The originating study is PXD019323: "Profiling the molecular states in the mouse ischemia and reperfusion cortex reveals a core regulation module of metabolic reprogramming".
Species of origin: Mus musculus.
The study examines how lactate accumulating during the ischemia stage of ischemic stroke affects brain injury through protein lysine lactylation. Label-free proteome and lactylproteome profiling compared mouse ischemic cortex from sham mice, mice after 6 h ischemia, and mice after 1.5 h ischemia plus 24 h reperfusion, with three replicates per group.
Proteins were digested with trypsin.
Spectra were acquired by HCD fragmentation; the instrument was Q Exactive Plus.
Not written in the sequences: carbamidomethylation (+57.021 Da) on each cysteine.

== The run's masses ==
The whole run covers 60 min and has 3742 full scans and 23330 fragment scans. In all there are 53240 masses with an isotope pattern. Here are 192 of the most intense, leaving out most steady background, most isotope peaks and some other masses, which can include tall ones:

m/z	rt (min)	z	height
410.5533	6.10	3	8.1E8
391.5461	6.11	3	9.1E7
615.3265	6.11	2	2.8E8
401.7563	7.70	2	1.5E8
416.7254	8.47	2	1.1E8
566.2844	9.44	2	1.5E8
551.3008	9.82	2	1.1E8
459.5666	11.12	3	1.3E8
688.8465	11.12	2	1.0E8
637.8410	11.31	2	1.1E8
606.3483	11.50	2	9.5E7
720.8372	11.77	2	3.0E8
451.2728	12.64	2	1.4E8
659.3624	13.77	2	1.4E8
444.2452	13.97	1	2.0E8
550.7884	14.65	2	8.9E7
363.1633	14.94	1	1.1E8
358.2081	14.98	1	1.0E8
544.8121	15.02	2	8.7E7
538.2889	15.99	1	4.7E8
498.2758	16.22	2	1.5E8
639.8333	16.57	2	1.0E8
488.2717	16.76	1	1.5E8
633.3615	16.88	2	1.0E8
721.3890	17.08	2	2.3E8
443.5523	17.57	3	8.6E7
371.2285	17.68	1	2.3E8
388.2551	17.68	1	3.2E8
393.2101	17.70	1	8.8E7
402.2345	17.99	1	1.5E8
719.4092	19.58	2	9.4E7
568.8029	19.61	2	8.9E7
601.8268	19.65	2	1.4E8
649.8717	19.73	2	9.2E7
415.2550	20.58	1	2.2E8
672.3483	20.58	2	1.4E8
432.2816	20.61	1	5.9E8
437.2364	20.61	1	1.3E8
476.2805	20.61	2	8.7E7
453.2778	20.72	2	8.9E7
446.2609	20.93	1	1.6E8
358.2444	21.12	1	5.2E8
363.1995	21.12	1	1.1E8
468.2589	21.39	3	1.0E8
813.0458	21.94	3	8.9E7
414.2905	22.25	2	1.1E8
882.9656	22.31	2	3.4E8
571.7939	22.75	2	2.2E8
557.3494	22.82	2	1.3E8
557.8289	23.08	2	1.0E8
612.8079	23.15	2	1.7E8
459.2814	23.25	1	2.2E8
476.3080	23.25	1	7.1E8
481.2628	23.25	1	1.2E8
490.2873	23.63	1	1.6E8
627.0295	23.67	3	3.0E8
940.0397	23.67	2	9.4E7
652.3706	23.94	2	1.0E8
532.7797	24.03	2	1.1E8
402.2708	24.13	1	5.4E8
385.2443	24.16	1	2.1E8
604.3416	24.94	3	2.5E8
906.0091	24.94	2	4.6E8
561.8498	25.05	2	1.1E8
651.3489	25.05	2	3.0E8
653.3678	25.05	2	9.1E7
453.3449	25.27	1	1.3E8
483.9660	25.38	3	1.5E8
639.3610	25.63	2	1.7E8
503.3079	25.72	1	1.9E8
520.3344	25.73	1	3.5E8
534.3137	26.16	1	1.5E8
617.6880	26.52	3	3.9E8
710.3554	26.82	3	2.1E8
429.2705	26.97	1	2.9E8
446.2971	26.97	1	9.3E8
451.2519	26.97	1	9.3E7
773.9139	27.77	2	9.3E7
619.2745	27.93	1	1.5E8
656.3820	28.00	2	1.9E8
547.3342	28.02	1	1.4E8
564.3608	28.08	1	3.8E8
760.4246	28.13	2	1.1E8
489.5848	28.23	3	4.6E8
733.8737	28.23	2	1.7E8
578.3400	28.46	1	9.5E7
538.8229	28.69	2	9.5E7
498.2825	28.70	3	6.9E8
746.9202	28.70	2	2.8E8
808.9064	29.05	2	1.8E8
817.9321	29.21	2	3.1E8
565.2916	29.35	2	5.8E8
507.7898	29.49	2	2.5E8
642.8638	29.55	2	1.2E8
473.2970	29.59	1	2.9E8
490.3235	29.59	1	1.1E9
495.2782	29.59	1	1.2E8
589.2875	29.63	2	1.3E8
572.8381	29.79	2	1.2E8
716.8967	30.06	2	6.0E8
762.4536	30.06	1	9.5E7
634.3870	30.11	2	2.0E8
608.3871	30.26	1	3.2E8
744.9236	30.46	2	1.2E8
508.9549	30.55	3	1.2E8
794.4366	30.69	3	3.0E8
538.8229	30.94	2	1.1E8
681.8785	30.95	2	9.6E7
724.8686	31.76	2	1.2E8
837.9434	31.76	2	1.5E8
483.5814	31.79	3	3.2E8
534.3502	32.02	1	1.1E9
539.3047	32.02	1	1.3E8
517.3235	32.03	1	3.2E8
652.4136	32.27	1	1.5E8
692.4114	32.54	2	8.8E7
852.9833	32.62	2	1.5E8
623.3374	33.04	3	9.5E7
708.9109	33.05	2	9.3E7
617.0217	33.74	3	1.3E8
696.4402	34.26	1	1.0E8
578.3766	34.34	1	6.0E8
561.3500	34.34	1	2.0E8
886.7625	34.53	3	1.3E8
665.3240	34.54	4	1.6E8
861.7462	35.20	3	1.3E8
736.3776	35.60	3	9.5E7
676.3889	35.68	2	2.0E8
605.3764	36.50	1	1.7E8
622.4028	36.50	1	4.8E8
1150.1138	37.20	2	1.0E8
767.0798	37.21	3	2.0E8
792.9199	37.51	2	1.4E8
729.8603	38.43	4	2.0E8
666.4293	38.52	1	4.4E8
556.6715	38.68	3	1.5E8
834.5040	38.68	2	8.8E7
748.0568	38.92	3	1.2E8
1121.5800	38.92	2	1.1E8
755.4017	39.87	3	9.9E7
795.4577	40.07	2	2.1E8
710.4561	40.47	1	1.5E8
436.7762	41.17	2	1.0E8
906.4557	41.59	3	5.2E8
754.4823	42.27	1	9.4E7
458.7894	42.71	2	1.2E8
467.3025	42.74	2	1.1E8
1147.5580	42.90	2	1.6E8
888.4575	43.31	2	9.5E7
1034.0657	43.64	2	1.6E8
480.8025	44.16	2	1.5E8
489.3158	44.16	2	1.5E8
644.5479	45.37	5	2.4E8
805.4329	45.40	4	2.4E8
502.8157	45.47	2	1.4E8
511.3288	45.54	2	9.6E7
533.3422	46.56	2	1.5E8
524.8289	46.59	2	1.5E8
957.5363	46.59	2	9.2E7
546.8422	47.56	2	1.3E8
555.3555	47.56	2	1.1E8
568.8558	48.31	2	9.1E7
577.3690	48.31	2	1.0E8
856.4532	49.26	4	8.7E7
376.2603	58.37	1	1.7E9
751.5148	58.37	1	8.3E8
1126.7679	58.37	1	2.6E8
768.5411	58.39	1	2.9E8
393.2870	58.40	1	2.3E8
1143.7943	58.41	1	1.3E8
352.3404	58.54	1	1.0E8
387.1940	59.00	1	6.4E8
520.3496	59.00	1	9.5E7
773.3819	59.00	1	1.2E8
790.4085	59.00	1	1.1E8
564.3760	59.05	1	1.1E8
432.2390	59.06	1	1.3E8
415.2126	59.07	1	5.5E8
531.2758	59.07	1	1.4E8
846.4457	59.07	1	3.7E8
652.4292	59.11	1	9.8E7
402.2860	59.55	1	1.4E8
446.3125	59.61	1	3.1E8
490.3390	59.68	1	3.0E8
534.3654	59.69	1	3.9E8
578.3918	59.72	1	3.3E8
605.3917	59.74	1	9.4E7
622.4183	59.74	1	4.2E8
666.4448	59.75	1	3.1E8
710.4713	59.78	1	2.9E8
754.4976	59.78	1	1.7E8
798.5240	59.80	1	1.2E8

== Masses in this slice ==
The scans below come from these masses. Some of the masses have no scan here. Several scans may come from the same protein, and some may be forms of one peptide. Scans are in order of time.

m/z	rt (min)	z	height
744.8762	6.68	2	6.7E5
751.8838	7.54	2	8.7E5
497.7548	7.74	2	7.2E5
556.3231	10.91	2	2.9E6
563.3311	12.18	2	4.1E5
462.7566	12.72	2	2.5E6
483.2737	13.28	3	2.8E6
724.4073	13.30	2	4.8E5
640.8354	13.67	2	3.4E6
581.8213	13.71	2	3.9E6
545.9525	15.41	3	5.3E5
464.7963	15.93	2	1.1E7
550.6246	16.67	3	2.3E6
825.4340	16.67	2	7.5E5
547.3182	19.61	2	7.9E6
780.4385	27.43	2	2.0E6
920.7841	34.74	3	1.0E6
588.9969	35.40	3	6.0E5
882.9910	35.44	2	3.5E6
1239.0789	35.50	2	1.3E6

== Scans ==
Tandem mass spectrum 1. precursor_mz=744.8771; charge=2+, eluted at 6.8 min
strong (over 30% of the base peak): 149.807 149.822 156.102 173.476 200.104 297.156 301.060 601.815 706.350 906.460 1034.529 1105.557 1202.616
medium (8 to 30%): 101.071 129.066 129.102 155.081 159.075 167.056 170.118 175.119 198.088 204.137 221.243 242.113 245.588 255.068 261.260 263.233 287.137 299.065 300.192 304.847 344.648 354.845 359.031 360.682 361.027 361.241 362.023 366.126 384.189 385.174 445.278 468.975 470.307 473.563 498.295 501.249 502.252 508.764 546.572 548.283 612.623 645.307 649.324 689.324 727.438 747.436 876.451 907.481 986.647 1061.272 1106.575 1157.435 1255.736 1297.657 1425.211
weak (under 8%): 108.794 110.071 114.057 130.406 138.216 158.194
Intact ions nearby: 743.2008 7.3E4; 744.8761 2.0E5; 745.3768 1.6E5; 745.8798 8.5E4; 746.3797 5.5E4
Proposed peptide: GAASPAQK(+72.02)GTSNATR 90%
Fragment assignments:
y1: 175.12
y5: 548.28
y6: 649.32
y7: 706.35
y8: 906.46
y9: 1034.53
y10: 1105.56
y11: 1202.62
y11++: 601.82
b2: 129.07
b3: 200.10
b4: 287.14
b5: 384.19
y7-NH3: 689.32
y9-H2O++: 508.76
a2: 101.07
internal-PAQ: 297.16

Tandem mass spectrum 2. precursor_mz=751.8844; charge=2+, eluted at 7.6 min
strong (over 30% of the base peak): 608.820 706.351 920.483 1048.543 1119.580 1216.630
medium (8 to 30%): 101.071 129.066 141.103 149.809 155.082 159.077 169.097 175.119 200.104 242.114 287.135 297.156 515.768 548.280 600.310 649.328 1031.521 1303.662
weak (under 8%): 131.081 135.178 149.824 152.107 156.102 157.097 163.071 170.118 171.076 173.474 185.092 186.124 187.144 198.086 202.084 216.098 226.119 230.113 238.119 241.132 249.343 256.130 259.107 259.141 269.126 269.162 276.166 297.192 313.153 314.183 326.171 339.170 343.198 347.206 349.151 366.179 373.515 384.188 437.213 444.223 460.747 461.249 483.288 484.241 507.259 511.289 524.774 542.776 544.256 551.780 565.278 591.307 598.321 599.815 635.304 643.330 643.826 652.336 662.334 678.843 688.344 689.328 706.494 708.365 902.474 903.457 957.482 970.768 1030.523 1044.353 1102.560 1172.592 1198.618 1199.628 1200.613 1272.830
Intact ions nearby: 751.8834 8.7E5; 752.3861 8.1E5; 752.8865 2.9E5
Relative to scan 1, the neutral mass is about 14.01 Da heavier. Recurring here: scan 1's b2, b3, b4, b5, y1, y5, y6 and y7. Moved by the same mass, divided by the ion's charge: that scan's y8 to 920.48, y9 to 1048.54, y10 to 1119.58, y11 to 1216.63, y11++ to 608.82.
Proposed peptide: GAASPAQK(+86.04)GTSNATR 90%
Fragment assignments:
y1: 175.12
y2: 276.17
y3: 347.21
y4: 461.25
y5: 548.28
y6: 649.33
y7: 706.35
y8: 920.48
y8++: 460.75
y9: 1048.54
y9++: 524.77
y10: 1119.58
y11: 1216.63
y11++: 608.82
y12: 1303.66
y12++: 652.34
b2: 129.07
b3: 200.10
b4: 287.14
b5: 384.19
y2-NH3: 259.14
y4-NH3: 444.22
y7-H2O: 688.34
y7-NH3: 689.33
y8-H2O: 902.47
y8-NH3: 903.46
y9-H2O: 1030.52
y9-NH3: 1031.52
y9-H2O++: 515.77
y10-NH3: 1102.56
y10-NH3++: 551.78
y11-H2O: 1198.62
y11-H2O++: 599.82
y11-NH3++: 600.31
y12-H2O++: 643.33
y12-NH3++: 643.83
y13-H2O++: 678.84
b4-H2O: 269.13
b5-H2O: 366.18
b6-H2O: 437.21
b7-H2O: 565.28
a2: 101.07
internal-AS-CO: 131.08
internal-PA-CO: 141.10
internal-SP-CO: 157.10
internal-AS: 159.08
internal-PA: 169.10
internal-SP: 185.09
internal-SN: 202.08
internal-AAS: 230.11
internal-ASP-H2O: 238.12
internal-ASP: 256.13
internal-PAQ: 297.16
internal-QK(+86.04): 343.20
internal-PAQK(+86.04): 511.29

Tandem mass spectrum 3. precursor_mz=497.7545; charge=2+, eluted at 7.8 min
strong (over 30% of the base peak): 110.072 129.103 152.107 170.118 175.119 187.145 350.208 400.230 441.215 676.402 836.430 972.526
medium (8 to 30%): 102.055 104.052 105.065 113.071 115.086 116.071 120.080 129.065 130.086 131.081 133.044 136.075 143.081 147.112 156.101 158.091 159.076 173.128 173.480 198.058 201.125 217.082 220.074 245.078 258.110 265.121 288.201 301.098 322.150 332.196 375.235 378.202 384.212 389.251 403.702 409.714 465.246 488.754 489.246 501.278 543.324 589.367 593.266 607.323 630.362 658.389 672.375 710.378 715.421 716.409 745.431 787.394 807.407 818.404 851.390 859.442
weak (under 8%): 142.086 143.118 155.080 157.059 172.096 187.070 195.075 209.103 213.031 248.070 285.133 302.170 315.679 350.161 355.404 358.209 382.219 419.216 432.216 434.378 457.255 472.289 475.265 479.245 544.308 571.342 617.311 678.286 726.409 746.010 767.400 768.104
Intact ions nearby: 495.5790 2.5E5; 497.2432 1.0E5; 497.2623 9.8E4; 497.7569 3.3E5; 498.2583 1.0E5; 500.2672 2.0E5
Proposed peptide: ASCSK(+86.04)SIR 90%
Fragment assignments:
y1: 175.12
y2: 288.20
y3: 375.24
y4: 589.37
y5: 676.40
y6: 836.43
b2: 159.08
y1-NH3: 158.09
y3-NH3: 358.21
y5-H2O: 658.39
y6-H2O++: 409.71
b3-H2O: 301.10
a2: 131.08
p-H2O++: 488.75
p-NH3++: 489.25
immonium C(cam): 133.04

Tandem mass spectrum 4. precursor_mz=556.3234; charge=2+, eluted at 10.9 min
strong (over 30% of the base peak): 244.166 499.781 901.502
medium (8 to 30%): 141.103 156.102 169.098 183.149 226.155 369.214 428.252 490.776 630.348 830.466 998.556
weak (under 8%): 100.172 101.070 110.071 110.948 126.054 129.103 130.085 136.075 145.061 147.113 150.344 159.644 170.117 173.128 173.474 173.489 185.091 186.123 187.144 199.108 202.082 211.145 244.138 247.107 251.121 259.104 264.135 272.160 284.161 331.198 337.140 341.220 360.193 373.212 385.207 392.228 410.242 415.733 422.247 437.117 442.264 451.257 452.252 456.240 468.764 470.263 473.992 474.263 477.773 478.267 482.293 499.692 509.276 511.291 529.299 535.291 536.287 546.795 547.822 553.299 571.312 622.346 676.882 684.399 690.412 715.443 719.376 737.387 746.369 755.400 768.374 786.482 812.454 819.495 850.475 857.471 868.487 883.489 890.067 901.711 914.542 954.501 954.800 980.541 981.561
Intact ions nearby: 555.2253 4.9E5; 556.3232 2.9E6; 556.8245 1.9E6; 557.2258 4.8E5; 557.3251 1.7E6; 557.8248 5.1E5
Proposed peptide: IPAK(+72.02)TTPSPK 90%
Fragment assignments:
y1: 147.11
y2: 244.17
y3: 331.20
y4: 428.25
y5: 529.30
y6: 630.35
y7: 830.47
y7++: 415.73
y8: 901.50
y8++: 451.26
y9: 998.56
y9++: 499.78
b2: 211.15
b4: 482.29
b6: 684.40
b8: 868.49
y1-H2O: 129.10
y1-NH3: 130.09
y2-H2O: 226.16
y4-H2O: 410.24
y5-H2O: 511.29
y7-H2O: 812.45
y8-H2O: 883.49
y9-H2O: 980.54
y9-H2O++: 490.78
b8-H2O: 850.48
b9-H2O++: 474.26
a2: 183.15
internal-PA-CO: 141.10
internal-PA: 169.10
internal-PS: 185.09
internal-TP: 199.11
internal-AK(+72.02): 272.16
internal-PAK(+72.02): 369.21
internal-AK(+72.02)T: 373.21
internal-PAK(+72.02)T: 470.26
internal-PAK(+72.02)TT: 571.31

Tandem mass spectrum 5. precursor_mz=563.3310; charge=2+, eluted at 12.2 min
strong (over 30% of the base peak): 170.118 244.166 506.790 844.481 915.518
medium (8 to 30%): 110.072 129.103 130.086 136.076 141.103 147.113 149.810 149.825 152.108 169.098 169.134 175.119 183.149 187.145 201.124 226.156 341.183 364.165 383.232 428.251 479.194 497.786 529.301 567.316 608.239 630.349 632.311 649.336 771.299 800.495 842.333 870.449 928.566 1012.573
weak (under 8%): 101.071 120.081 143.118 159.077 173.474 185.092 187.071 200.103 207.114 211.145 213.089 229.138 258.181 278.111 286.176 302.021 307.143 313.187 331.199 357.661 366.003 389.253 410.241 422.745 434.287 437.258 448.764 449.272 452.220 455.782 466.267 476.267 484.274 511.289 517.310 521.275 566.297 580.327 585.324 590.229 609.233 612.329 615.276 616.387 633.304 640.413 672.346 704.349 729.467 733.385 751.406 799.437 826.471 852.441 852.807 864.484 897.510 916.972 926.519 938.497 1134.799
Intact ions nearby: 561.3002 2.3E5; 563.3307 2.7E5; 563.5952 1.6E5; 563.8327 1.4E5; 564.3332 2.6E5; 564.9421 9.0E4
Relative to scan 4, the neutral mass is about 14.02 Da heavier. The peaks in common include that scan's b2, y1, y2, y3, y4, y5 and y6. Moved by the same mass, divided by the ion's charge: scan 4's y7 to 844.48, y7++ to 422.75, y8 to 915.52, y9 to 1012.57, y9++ to 506.79.
Proposed peptide: IPAK(+86.04)TTPSPK 90%
Fragment assignments:
y1: 147.11
y2: 244.17
y3: 331.20
y4: 428.25
y5: 529.30
y6: 630.35
y7: 844.48
y7++: 422.75
y8: 915.52
y9: 1012.57
y9++: 506.79
b2: 211.15
y1-H2O: 129.10
y1-NH3: 130.09
y2-H2O: 226.16
y3-H2O: 313.19
y4-H2O: 410.24
y5-H2O: 511.29
y7-H2O: 826.47
y8-H2O: 897.51
y9-H2O++: 497.79
b8-H2O: 864.48
a2: 183.15
internal-PAK(+86.04): 383.23
internal-PAK(+86.04)TT: 585.32

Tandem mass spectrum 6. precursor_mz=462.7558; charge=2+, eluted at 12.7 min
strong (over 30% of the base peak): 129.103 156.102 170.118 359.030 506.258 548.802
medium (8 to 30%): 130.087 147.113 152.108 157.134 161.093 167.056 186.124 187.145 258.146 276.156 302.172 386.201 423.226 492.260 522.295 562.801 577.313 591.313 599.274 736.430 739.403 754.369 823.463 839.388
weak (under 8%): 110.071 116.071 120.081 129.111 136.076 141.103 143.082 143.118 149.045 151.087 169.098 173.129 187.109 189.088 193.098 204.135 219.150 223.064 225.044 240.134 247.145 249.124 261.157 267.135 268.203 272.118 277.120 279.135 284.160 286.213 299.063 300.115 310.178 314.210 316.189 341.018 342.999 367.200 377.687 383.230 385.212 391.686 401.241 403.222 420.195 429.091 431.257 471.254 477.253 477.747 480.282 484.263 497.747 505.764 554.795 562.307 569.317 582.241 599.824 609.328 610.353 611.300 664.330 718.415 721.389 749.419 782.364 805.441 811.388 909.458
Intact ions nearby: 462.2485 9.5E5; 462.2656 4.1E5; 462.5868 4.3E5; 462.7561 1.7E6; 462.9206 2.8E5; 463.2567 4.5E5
Proposed peptide: TSK(+86.04)VFEK 90%
Fragment assignments:
y1: 147.11
y2: 276.16
y3: 423.23
y4: 522.30
y5: 736.43
y6: 823.46
b2: 189.09
b3: 403.22
y1-H2O: 129.10
y1-NH3: 130.09
y2-H2O: 258.15
y5-H2O: 718.42
y6-H2O: 805.44
b3-H2O: 385.21
a2: 161.09
immonium F: 120.08

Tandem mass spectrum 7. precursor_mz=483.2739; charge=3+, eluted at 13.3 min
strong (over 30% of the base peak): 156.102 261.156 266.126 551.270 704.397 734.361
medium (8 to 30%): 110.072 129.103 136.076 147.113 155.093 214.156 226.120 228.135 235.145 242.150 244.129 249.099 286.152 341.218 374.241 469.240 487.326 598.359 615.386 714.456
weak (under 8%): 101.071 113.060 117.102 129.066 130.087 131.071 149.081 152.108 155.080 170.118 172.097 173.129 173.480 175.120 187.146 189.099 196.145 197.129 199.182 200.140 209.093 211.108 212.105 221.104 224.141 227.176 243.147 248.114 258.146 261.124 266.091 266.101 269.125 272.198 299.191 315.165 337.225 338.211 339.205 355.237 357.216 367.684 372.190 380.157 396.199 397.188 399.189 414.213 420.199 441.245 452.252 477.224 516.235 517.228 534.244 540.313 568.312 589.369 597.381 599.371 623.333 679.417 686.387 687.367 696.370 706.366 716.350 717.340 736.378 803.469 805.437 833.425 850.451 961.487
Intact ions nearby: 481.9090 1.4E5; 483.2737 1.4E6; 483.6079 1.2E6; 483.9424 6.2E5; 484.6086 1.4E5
Proposed peptide: HQPGGGK(+72.02)VQIINK 90%
Fragment assignments:
y1: 147.11
y2: 261.16
y3: 374.24
y4: 487.33
y5: 615.39
y6: 714.46
b2: 266.13
b4: 420.20
b5: 477.22
b6: 534.24
b7: 734.36
b7++: 367.68
b8: 833.43
b9: 961.49
y1-H2O: 129.10
y1-NH3: 130.09
y2-H2O: 243.15
y2-NH3: 244.13
y3-NH3: 357.22
y5-NH3: 598.36
b2-H2O: 248.11
b2-NH3: 249.10
b6-H2O: 516.24
b7-H2O: 716.35
b7-NH3: 717.34
a7: 706.37
a8: 805.44
internal-PGG: 212.11
internal-PGGG: 269.13
internal-GGK(+72.02): 315.17
internal-VQI: 341.22
internal-QII: 355.24
internal-GGGK(+72.02): 372.19
internal-PGGGK(+72.02): 469.24
internal-PGGGK(+72.02)V: 568.31
immonium Q: 101.07
immonium H: 110.07

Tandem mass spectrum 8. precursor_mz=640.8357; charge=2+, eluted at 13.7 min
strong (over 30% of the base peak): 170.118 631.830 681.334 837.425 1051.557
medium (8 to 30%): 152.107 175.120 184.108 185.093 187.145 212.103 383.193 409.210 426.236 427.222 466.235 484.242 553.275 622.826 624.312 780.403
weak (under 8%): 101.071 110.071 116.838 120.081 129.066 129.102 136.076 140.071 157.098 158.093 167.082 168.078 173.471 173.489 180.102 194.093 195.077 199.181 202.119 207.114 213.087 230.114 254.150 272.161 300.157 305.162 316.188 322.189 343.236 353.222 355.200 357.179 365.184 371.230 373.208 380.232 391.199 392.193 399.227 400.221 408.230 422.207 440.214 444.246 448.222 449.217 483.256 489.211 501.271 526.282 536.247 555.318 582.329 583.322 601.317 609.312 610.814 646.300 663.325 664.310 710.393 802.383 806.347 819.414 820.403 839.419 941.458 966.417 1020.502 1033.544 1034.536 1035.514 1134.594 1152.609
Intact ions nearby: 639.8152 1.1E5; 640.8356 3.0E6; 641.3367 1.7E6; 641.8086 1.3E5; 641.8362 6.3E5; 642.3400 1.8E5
Proposed peptide: QTK(+86.04)GVGASGSFR 90%
Fragment assignments:
y1: 175.12
y2: 322.19
y5: 553.28
y6: 624.31
y7: 681.33
y8: 780.40
y9: 837.43
y10: 1051.56
y10++: 526.28
y11: 1152.61
b2: 230.11
b3: 444.25
b4: 501.27
y1-NH3: 158.09
y2-NH3: 305.16
y3-NH3: 392.19
y4-NH3: 449.22
y5-NH3: 536.25
y7-H2O: 663.33
y7-NH3: 664.31
y9-H2O: 819.41
y9-NH3: 820.40
y10-H2O: 1033.54
y10-NH3: 1034.54
y11-H2O: 1134.59
b2-H2O: 212.10
b2-NH3: 213.09
b3-H2O: 426.24
b3-NH3: 427.22
b4-H2O: 483.26
b4-NH3: 484.24
b5-H2O: 582.33
a1: 101.07
a2: 202.12
p-H2O++: 631.83
internal-GA: 129.07
internal-GV-CO: 129.10
internal-GV: 157.10
internal-K(+86.04)G: 272.16
internal-TK(+86.04): 316.19
internal-TK(+86.04)G-H2O: 355.20
internal-K(+86.04)GV: 371.23
internal-TK(+86.04)G: 373.21
immonium F: 120.08

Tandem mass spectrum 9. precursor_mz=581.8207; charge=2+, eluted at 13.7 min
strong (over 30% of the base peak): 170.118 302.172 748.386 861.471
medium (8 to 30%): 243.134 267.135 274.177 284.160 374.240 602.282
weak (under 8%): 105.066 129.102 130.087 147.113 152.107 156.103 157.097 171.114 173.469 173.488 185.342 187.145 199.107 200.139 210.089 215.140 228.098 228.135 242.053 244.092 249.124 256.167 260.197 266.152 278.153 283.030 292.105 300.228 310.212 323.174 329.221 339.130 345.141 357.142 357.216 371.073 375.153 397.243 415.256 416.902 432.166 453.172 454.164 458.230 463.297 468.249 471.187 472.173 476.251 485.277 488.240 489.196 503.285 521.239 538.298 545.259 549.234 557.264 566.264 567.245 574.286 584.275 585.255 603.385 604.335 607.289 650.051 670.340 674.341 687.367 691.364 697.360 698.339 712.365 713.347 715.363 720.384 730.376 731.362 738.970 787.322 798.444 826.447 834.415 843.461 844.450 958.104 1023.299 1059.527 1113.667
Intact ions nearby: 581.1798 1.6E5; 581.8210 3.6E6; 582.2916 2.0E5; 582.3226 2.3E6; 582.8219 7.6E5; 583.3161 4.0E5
Proposed peptide: SK(+86.04)IGSTENLK 90%
Fragment assignments:
y1: 147.11
y2: 260.20
y3: 374.24
y4: 503.29
y5: 604.34
y6: 691.36
y7: 748.39
y8: 861.47
b2: 302.17
b3: 415.26
y1-H2O: 129.10
y1-NH3: 130.09
y3-NH3: 357.22
y4-H2O: 485.28
y6-NH3: 674.34
y7-H2O: 730.38
y7-NH3: 731.36
y8-H2O: 843.46
y8-NH3: 844.45
b2-H2O: 284.16
b3-H2O: 397.24
a2: 274.18
internal-IG: 171.11
internal-NL-CO: 200.14
internal-NL: 228.14
internal-EN: 244.09
internal-TEN: 345.14
internal-GSTE: 375.15

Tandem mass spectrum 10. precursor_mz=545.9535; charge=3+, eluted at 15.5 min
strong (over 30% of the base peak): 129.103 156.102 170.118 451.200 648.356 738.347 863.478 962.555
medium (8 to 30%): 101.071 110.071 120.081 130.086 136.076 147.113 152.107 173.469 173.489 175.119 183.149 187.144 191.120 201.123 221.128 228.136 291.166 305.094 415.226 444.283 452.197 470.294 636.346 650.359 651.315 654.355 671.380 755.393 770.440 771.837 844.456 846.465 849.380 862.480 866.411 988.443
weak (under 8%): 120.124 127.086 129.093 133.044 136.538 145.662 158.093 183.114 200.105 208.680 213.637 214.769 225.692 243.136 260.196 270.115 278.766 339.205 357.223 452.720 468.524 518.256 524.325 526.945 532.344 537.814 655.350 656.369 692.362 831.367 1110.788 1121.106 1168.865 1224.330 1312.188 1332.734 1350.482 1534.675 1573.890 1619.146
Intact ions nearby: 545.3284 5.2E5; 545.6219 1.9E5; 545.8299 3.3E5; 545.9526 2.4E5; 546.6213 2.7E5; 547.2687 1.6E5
Proposed peptide: KLDLSNVQSK(+72.02)CGSK 90%
Fragment assignments:
y1: 147.11
y3: 291.17
y4: 451.20
y5: 651.32
y6: 738.35
y7: 866.41
b4: 470.29
b6: 671.38
b7: 770.44
y1-H2O: 129.10
y1-NH3: 130.09
y7-NH3: 849.38
b3-H2O: 339.21
b6-NH3: 654.36
internal-CGS: 305.09
immonium Q: 101.07
immonium C(cam): 133.04

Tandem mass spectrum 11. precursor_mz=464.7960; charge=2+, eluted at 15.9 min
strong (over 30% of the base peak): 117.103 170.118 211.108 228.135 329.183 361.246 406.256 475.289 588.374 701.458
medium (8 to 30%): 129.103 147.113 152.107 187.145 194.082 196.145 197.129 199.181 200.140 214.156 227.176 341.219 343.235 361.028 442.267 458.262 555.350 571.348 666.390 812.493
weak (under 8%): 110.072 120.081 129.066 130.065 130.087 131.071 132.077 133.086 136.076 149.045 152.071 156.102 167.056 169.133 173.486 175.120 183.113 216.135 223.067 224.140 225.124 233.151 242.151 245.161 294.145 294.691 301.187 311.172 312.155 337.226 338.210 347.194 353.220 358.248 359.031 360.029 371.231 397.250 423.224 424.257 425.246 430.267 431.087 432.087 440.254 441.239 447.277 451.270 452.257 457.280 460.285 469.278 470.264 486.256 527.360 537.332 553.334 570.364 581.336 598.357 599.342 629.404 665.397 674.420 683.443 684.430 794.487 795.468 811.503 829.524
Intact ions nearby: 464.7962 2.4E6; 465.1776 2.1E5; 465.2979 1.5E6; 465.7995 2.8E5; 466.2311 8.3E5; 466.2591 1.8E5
Proposed peptide: VQIINK(+86.04)K 90%
Fragment assignments:
y1: 147.11
y2: 361.25
y3: 475.29
y4: 588.37
y4++: 294.69
y5: 701.46
y6: 829.52
b2: 228.14
b3: 341.22
y1-H2O: 129.10
y1-NH3: 130.09
y2-H2O: 343.24
y3-H2O: 457.28
y3-NH3: 458.26
y4-H2O: 570.36
y4-NH3: 571.35
y5-NH3: 684.43
y6-NH3: 812.49
b2-NH3: 211.11
a2: 200.14
internal-II-CO: 199.18
internal-QI-CO: 214.16
internal-II: 227.18
internal-QI: 242.15
internal-NK(+86.04)-CO: 301.19
internal-NK(+86.04): 329.18
internal-INK(+86.04): 442.27
internal-QIIN: 469.28
internal-IINK(+86.04): 555.35

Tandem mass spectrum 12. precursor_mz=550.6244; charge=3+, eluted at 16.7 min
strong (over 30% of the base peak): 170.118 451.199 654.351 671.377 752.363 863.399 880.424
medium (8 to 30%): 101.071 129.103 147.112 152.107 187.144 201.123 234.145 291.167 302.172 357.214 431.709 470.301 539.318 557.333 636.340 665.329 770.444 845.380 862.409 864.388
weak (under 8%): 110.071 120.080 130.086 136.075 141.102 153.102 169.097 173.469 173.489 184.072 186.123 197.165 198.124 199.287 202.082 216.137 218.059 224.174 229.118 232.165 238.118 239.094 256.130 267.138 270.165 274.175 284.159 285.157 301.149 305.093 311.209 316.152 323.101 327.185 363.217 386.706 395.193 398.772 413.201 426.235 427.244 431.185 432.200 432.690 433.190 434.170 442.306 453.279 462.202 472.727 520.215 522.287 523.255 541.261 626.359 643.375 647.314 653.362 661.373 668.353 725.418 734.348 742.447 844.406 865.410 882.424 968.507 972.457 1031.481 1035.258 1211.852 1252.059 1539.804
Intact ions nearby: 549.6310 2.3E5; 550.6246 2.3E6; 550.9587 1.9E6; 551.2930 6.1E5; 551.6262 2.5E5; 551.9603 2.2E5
Relative to scan 10, this peptide measures about 14.01 Da heavier. Shared peaks include that scan's b4, b6, b7, y1, y3 and y4. Moved by the same mass: scan 10's y5 to 665.33, y6 to 752.36, y7 to 880.42.
Proposed peptide: KLDLSNVQSK(+86.04)CGSK 90%
Fragment assignments:
y1: 147.11
y2: 234.15
y3: 291.17
y4: 451.20
y5: 665.33
y6: 752.36
y7: 880.42
b3: 357.21
b4: 470.30
b5: 557.33
b6: 671.38
b7: 770.44
y1-H2O: 129.10
y1-NH3: 130.09
y2-H2O: 216.14
y4-H2O: 433.19
y4-NH3: 434.17
y5-H2O: 647.31
y6-H2O: 734.35
y7-H2O: 862.41
y7-NH3: 863.40
y7-H2O++: 431.71
y7-NH3++: 432.20
b2-H2O: 224.17
b4-NH3: 453.28
b5-H2O: 539.32
b5-H2O++: 270.17
b6-H2O: 653.36
b6-NH3: 654.35
b6-H2O++: 327.19
b9-NH3: 968.51
a4: 442.31
a7: 742.45
internal-SN-H2O: 184.07
internal-LS: 201.12
internal-SN: 202.08
internal-CG: 218.06
internal-LD: 229.12
internal-SK(+86.04)-CO: 274.18
internal-SK(+86.04)-H2O: 284.16
internal-SNV: 301.15
internal-SK(+86.04): 302.17
internal-CGS: 305.09
internal-DLS: 316.15
internal-SK(+86.04)C: 462.20
immonium Q: 101.07

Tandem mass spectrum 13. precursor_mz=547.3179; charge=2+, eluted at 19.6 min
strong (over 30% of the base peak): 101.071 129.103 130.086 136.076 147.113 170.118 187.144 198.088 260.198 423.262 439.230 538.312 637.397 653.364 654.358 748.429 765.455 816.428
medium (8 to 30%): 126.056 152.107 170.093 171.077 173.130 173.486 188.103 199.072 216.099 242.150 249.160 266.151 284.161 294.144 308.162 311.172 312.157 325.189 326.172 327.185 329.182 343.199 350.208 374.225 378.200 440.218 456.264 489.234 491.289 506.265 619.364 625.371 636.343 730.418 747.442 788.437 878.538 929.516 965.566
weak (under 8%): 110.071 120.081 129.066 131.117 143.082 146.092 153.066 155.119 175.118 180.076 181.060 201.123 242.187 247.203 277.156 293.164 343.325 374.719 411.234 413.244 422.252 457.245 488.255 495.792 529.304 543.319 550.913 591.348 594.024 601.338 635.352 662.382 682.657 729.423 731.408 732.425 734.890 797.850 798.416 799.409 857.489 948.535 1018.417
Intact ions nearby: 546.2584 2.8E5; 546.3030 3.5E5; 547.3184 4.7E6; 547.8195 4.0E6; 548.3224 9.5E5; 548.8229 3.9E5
Proposed peptide: QSIQK(+86.04)YIK 90%
Fragment assignments:
y1: 147.11
y2: 260.20
y3: 423.26
y4: 637.40
y5: 765.46
y6: 878.54
y7: 965.57
b2: 216.10
b3: 329.18
b4: 457.25
y1-H2O: 129.10
y1-NH3: 130.09
y2-H2O: 242.19
y5-NH3: 748.43
y5-NH3++: 374.72
y7-NH3: 948.54
b2-H2O: 198.09
b2-NH3: 199.07
b3-H2O: 311.17
b3-NH3: 312.16
b4-H2O: 439.23
b4-NH3: 440.22
b5-H2O: 653.36
b5-NH3: 654.36
b5-H2O++: 327.19
b6-H2O: 816.43
b7-H2O: 929.52
a1: 101.07
a2: 188.10
p-H2O++: 538.31
internal-SI-CO: 173.13
internal-SI: 201.12
internal-IQ: 242.15
internal-YI-CO: 249.16
internal-YI: 277.16
internal-QK(+86.04): 343.20
internal-K(+86.04)YI: 491.29
internal-QK(+86.04)Y: 506.27
internal-SIQK(+86.04): 543.32
immonium Y: 136.08

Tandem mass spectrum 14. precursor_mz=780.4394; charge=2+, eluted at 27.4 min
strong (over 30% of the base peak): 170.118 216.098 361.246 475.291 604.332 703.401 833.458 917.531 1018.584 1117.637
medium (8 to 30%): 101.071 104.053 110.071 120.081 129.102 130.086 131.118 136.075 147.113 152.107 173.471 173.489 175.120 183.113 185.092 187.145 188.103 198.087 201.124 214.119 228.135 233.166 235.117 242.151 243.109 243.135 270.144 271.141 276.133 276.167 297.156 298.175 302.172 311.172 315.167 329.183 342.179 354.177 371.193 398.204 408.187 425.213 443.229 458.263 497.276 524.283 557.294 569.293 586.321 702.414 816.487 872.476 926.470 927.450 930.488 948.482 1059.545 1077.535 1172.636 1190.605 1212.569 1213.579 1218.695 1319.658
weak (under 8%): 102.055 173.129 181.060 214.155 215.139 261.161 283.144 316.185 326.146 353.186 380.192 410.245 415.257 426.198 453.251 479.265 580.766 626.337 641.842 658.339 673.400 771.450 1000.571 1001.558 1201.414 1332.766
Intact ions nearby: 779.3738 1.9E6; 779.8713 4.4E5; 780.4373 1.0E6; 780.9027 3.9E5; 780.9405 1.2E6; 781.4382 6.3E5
Proposed peptide: AGVNTVTTLVENK(+86.04)K 90%
Fragment assignments:
y1: 147.11
y2: 361.25
y3: 475.29
y4: 604.33
y5: 703.40
y6: 816.49
y7: 917.53
y8: 1018.58
y9: 1117.64
y10: 1218.70
b3: 228.14
b4: 342.18
b5: 443.23
y1-H2O: 129.10
y1-NH3: 130.09
y3-NH3: 458.26
y4-H2O: 586.32
y8-H2O: 1000.57
y8-NH3: 1001.56
b5-H2O: 425.21
b5-NH3: 426.20
b6-H2O: 524.28
a2: 101.07
internal-GVN: 271.14
internal-VNT-H2O: 297.16
internal-TTL-H2O: 298.18
internal-TVT: 302.17
internal-VNT: 315.17
internal-TTL: 316.19
internal-VTTL: 415.26
internal-VENK(+86.04): 557.29
immonium E: 102.06

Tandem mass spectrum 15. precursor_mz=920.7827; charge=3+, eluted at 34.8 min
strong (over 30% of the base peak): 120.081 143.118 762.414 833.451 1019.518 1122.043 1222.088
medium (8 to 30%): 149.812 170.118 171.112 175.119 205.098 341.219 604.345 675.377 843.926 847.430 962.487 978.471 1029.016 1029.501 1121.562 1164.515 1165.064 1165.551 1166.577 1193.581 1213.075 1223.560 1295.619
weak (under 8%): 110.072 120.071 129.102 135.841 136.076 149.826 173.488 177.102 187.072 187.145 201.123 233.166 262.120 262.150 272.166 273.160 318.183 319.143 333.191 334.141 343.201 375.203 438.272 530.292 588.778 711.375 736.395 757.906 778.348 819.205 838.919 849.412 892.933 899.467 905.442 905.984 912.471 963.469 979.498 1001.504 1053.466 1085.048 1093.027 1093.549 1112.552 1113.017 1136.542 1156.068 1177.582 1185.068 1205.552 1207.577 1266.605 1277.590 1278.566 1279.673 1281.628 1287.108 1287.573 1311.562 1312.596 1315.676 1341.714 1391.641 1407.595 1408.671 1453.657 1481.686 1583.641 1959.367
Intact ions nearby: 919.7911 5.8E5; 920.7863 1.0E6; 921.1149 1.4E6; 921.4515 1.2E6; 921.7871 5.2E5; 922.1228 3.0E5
Proposed peptide: GLFGGSGQTFDREELFGEASAGK(+86.04)ASR 90%
Fragment assignments:
y1: 175.12
y2: 262.15
y3: 333.19
y5: 604.35
y6: 675.38
y7: 762.41
y8: 833.45
y9: 962.49
y10: 1019.52
y11: 1166.58
y12: 1279.67
y15++: 847.43
y17++: 978.47
y18++: 1029.02
y19++: 1093.03
y20++: 1121.56
y21++: 1165.06
y22++: 1193.58
y23++: 1222.09
y24++: 1295.62
b2: 171.11
b3: 318.18
b4: 375.20
b12: 1223.56
b14: 1481.69
y4-NH3: 530.29
y10-H2O: 1001.50
y15-NH3++: 838.92
y20-H2O++: 1112.55
y20-NH3++: 1113.02
y21-H2O++: 1156.07
y22-NH3++: 1185.07
y23-H2O++: 1213.08
y24-NH3++: 1287.11
b12-H2O: 1205.55
a2: 143.12
internal-FG-CO: 177.10
internal-GE: 187.07
internal-FG: 205.10
internal-FGG: 262.12
internal-FGE: 334.14
internal-AGK(+86.04): 343.20
immonium F: 120.08

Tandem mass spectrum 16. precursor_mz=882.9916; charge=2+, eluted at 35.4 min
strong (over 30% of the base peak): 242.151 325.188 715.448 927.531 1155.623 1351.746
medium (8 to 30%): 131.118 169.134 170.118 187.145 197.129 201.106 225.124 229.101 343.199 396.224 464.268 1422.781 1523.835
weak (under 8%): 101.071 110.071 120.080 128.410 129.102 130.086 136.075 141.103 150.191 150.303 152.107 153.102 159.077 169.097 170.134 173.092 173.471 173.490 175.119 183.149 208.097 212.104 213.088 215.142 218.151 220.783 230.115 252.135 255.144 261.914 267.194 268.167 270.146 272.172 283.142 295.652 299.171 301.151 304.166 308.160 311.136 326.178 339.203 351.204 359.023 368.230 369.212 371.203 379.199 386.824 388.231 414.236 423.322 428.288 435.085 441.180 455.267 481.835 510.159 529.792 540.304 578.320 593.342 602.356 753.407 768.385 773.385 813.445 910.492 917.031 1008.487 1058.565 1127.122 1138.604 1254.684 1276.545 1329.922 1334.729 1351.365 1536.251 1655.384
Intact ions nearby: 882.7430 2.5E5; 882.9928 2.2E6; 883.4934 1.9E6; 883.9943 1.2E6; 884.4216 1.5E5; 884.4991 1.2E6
Proposed peptide: LQTAPVPMPDLK(+86.04)NVR 90%
Fragment assignments:
y1: 175.12
y3: 388.23
y5: 715.45
y7: 927.53
y7++: 464.27
y8: 1058.57
y8++: 529.79
y9: 1155.62
y9++: 578.32
y10: 1254.68
y11: 1351.75
y12: 1422.78
y13: 1523.84
b2: 242.15
b3: 343.20
b4: 414.24
y3-NH3: 371.20
y6-NH3: 813.45
y7-H2O++: 455.27
y9-NH3: 1138.60
y11-NH3: 1334.73
y13-H2O++: 753.41
b2-NH3: 225.12
b3-H2O: 325.19
b4-H2O: 396.22
internal-AP-CO: 141.10
internal-AP: 169.10
internal-PV-CO: 169.13
internal-TA: 173.09
internal-PV: 197.13
internal-PM-CO: 201.11
internal-QT-H2O: 212.10
internal-PD: 213.09
internal-PM: 229.10
internal-QT: 230.12
internal-TAP-H2O: 252.14
internal-APV: 268.17
internal-TAP: 270.15
internal-QTA-H2O: 283.14
internal-QTA: 301.15
internal-TAPV: 369.21
internal-PMPD: 441.18
internal-PDLK(+86.04): 540.30
immonium Q: 101.07

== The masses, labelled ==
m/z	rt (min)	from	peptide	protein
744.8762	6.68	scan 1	GAASPAQK(+72.02)GTSNATR	Mapt
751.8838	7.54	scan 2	GAASPAQK(+86.04)GTSNATR	Mapt
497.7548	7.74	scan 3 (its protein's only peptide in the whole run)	ASCSK(+86.04)SIR	Stxbp3 (rests on one peptide)
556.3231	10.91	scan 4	IPAK(+72.02)TTPSPK	Mapt
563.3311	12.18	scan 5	IPAK(+86.04)TTPSPK	Mapt
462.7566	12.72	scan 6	TSK(+86.04)VFEK	Stxbp5l (or a close relative)
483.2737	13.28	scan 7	HQPGGGK(+72.02)VQIINK	Mapt
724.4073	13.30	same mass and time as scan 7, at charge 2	HQPGGGK(+72.02)VQIINK	Mapt
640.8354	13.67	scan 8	QTK(+86.04)GVGASGSFR	H1-0
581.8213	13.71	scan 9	SK(+86.04)IGSTENLK	Mapt
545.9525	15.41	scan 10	KLDLSNVQSK(+72.02)CGSK	Mapt
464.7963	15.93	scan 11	VQIINK(+86.04)K	Mapt
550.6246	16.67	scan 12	KLDLSNVQSK(+86.04)CGSK	Mapt
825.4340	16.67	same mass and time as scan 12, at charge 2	KLDLSNVQSK(+86.04)CGSK	Mapt
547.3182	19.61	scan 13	QSIQK(+86.04)YIK	H1-0
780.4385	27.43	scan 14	AGVNTVTTLVENK(+86.04)K	Rpl7a
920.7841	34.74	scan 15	GLFGGSGQTFDREELFGEASAGK(+86.04)ASR	Stxbp5l
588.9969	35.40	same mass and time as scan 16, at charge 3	LQTAPVPMPDLK(+86.04)NVR	Mapt
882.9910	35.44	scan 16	LQTAPVPMPDLK(+86.04)NVR	Mapt
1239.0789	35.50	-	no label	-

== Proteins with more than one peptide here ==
- Scans 1, 2, 4, 5, 7, 9, 10, 11, 12 and 16: 7 peptides of Microtubule-associated protein tau (Mapt, P10637). These scans cover residues 448-472 and 535-586 of its 733 residues.
- Scans 6 and 15: 2 peptides of Syntaxin-binding protein 5-like (Stxbp5l, Q5DQR4). These scans cover residues 490-496 and 1084-1109 of its 1185 residues. 1 of the peptides could also come from a close relative.
- Scans 8 and 13: 2 peptides of Histone H1.0 (H1-0, P10922). These scans cover residues 48-55 and 83-94 of its 194 residues.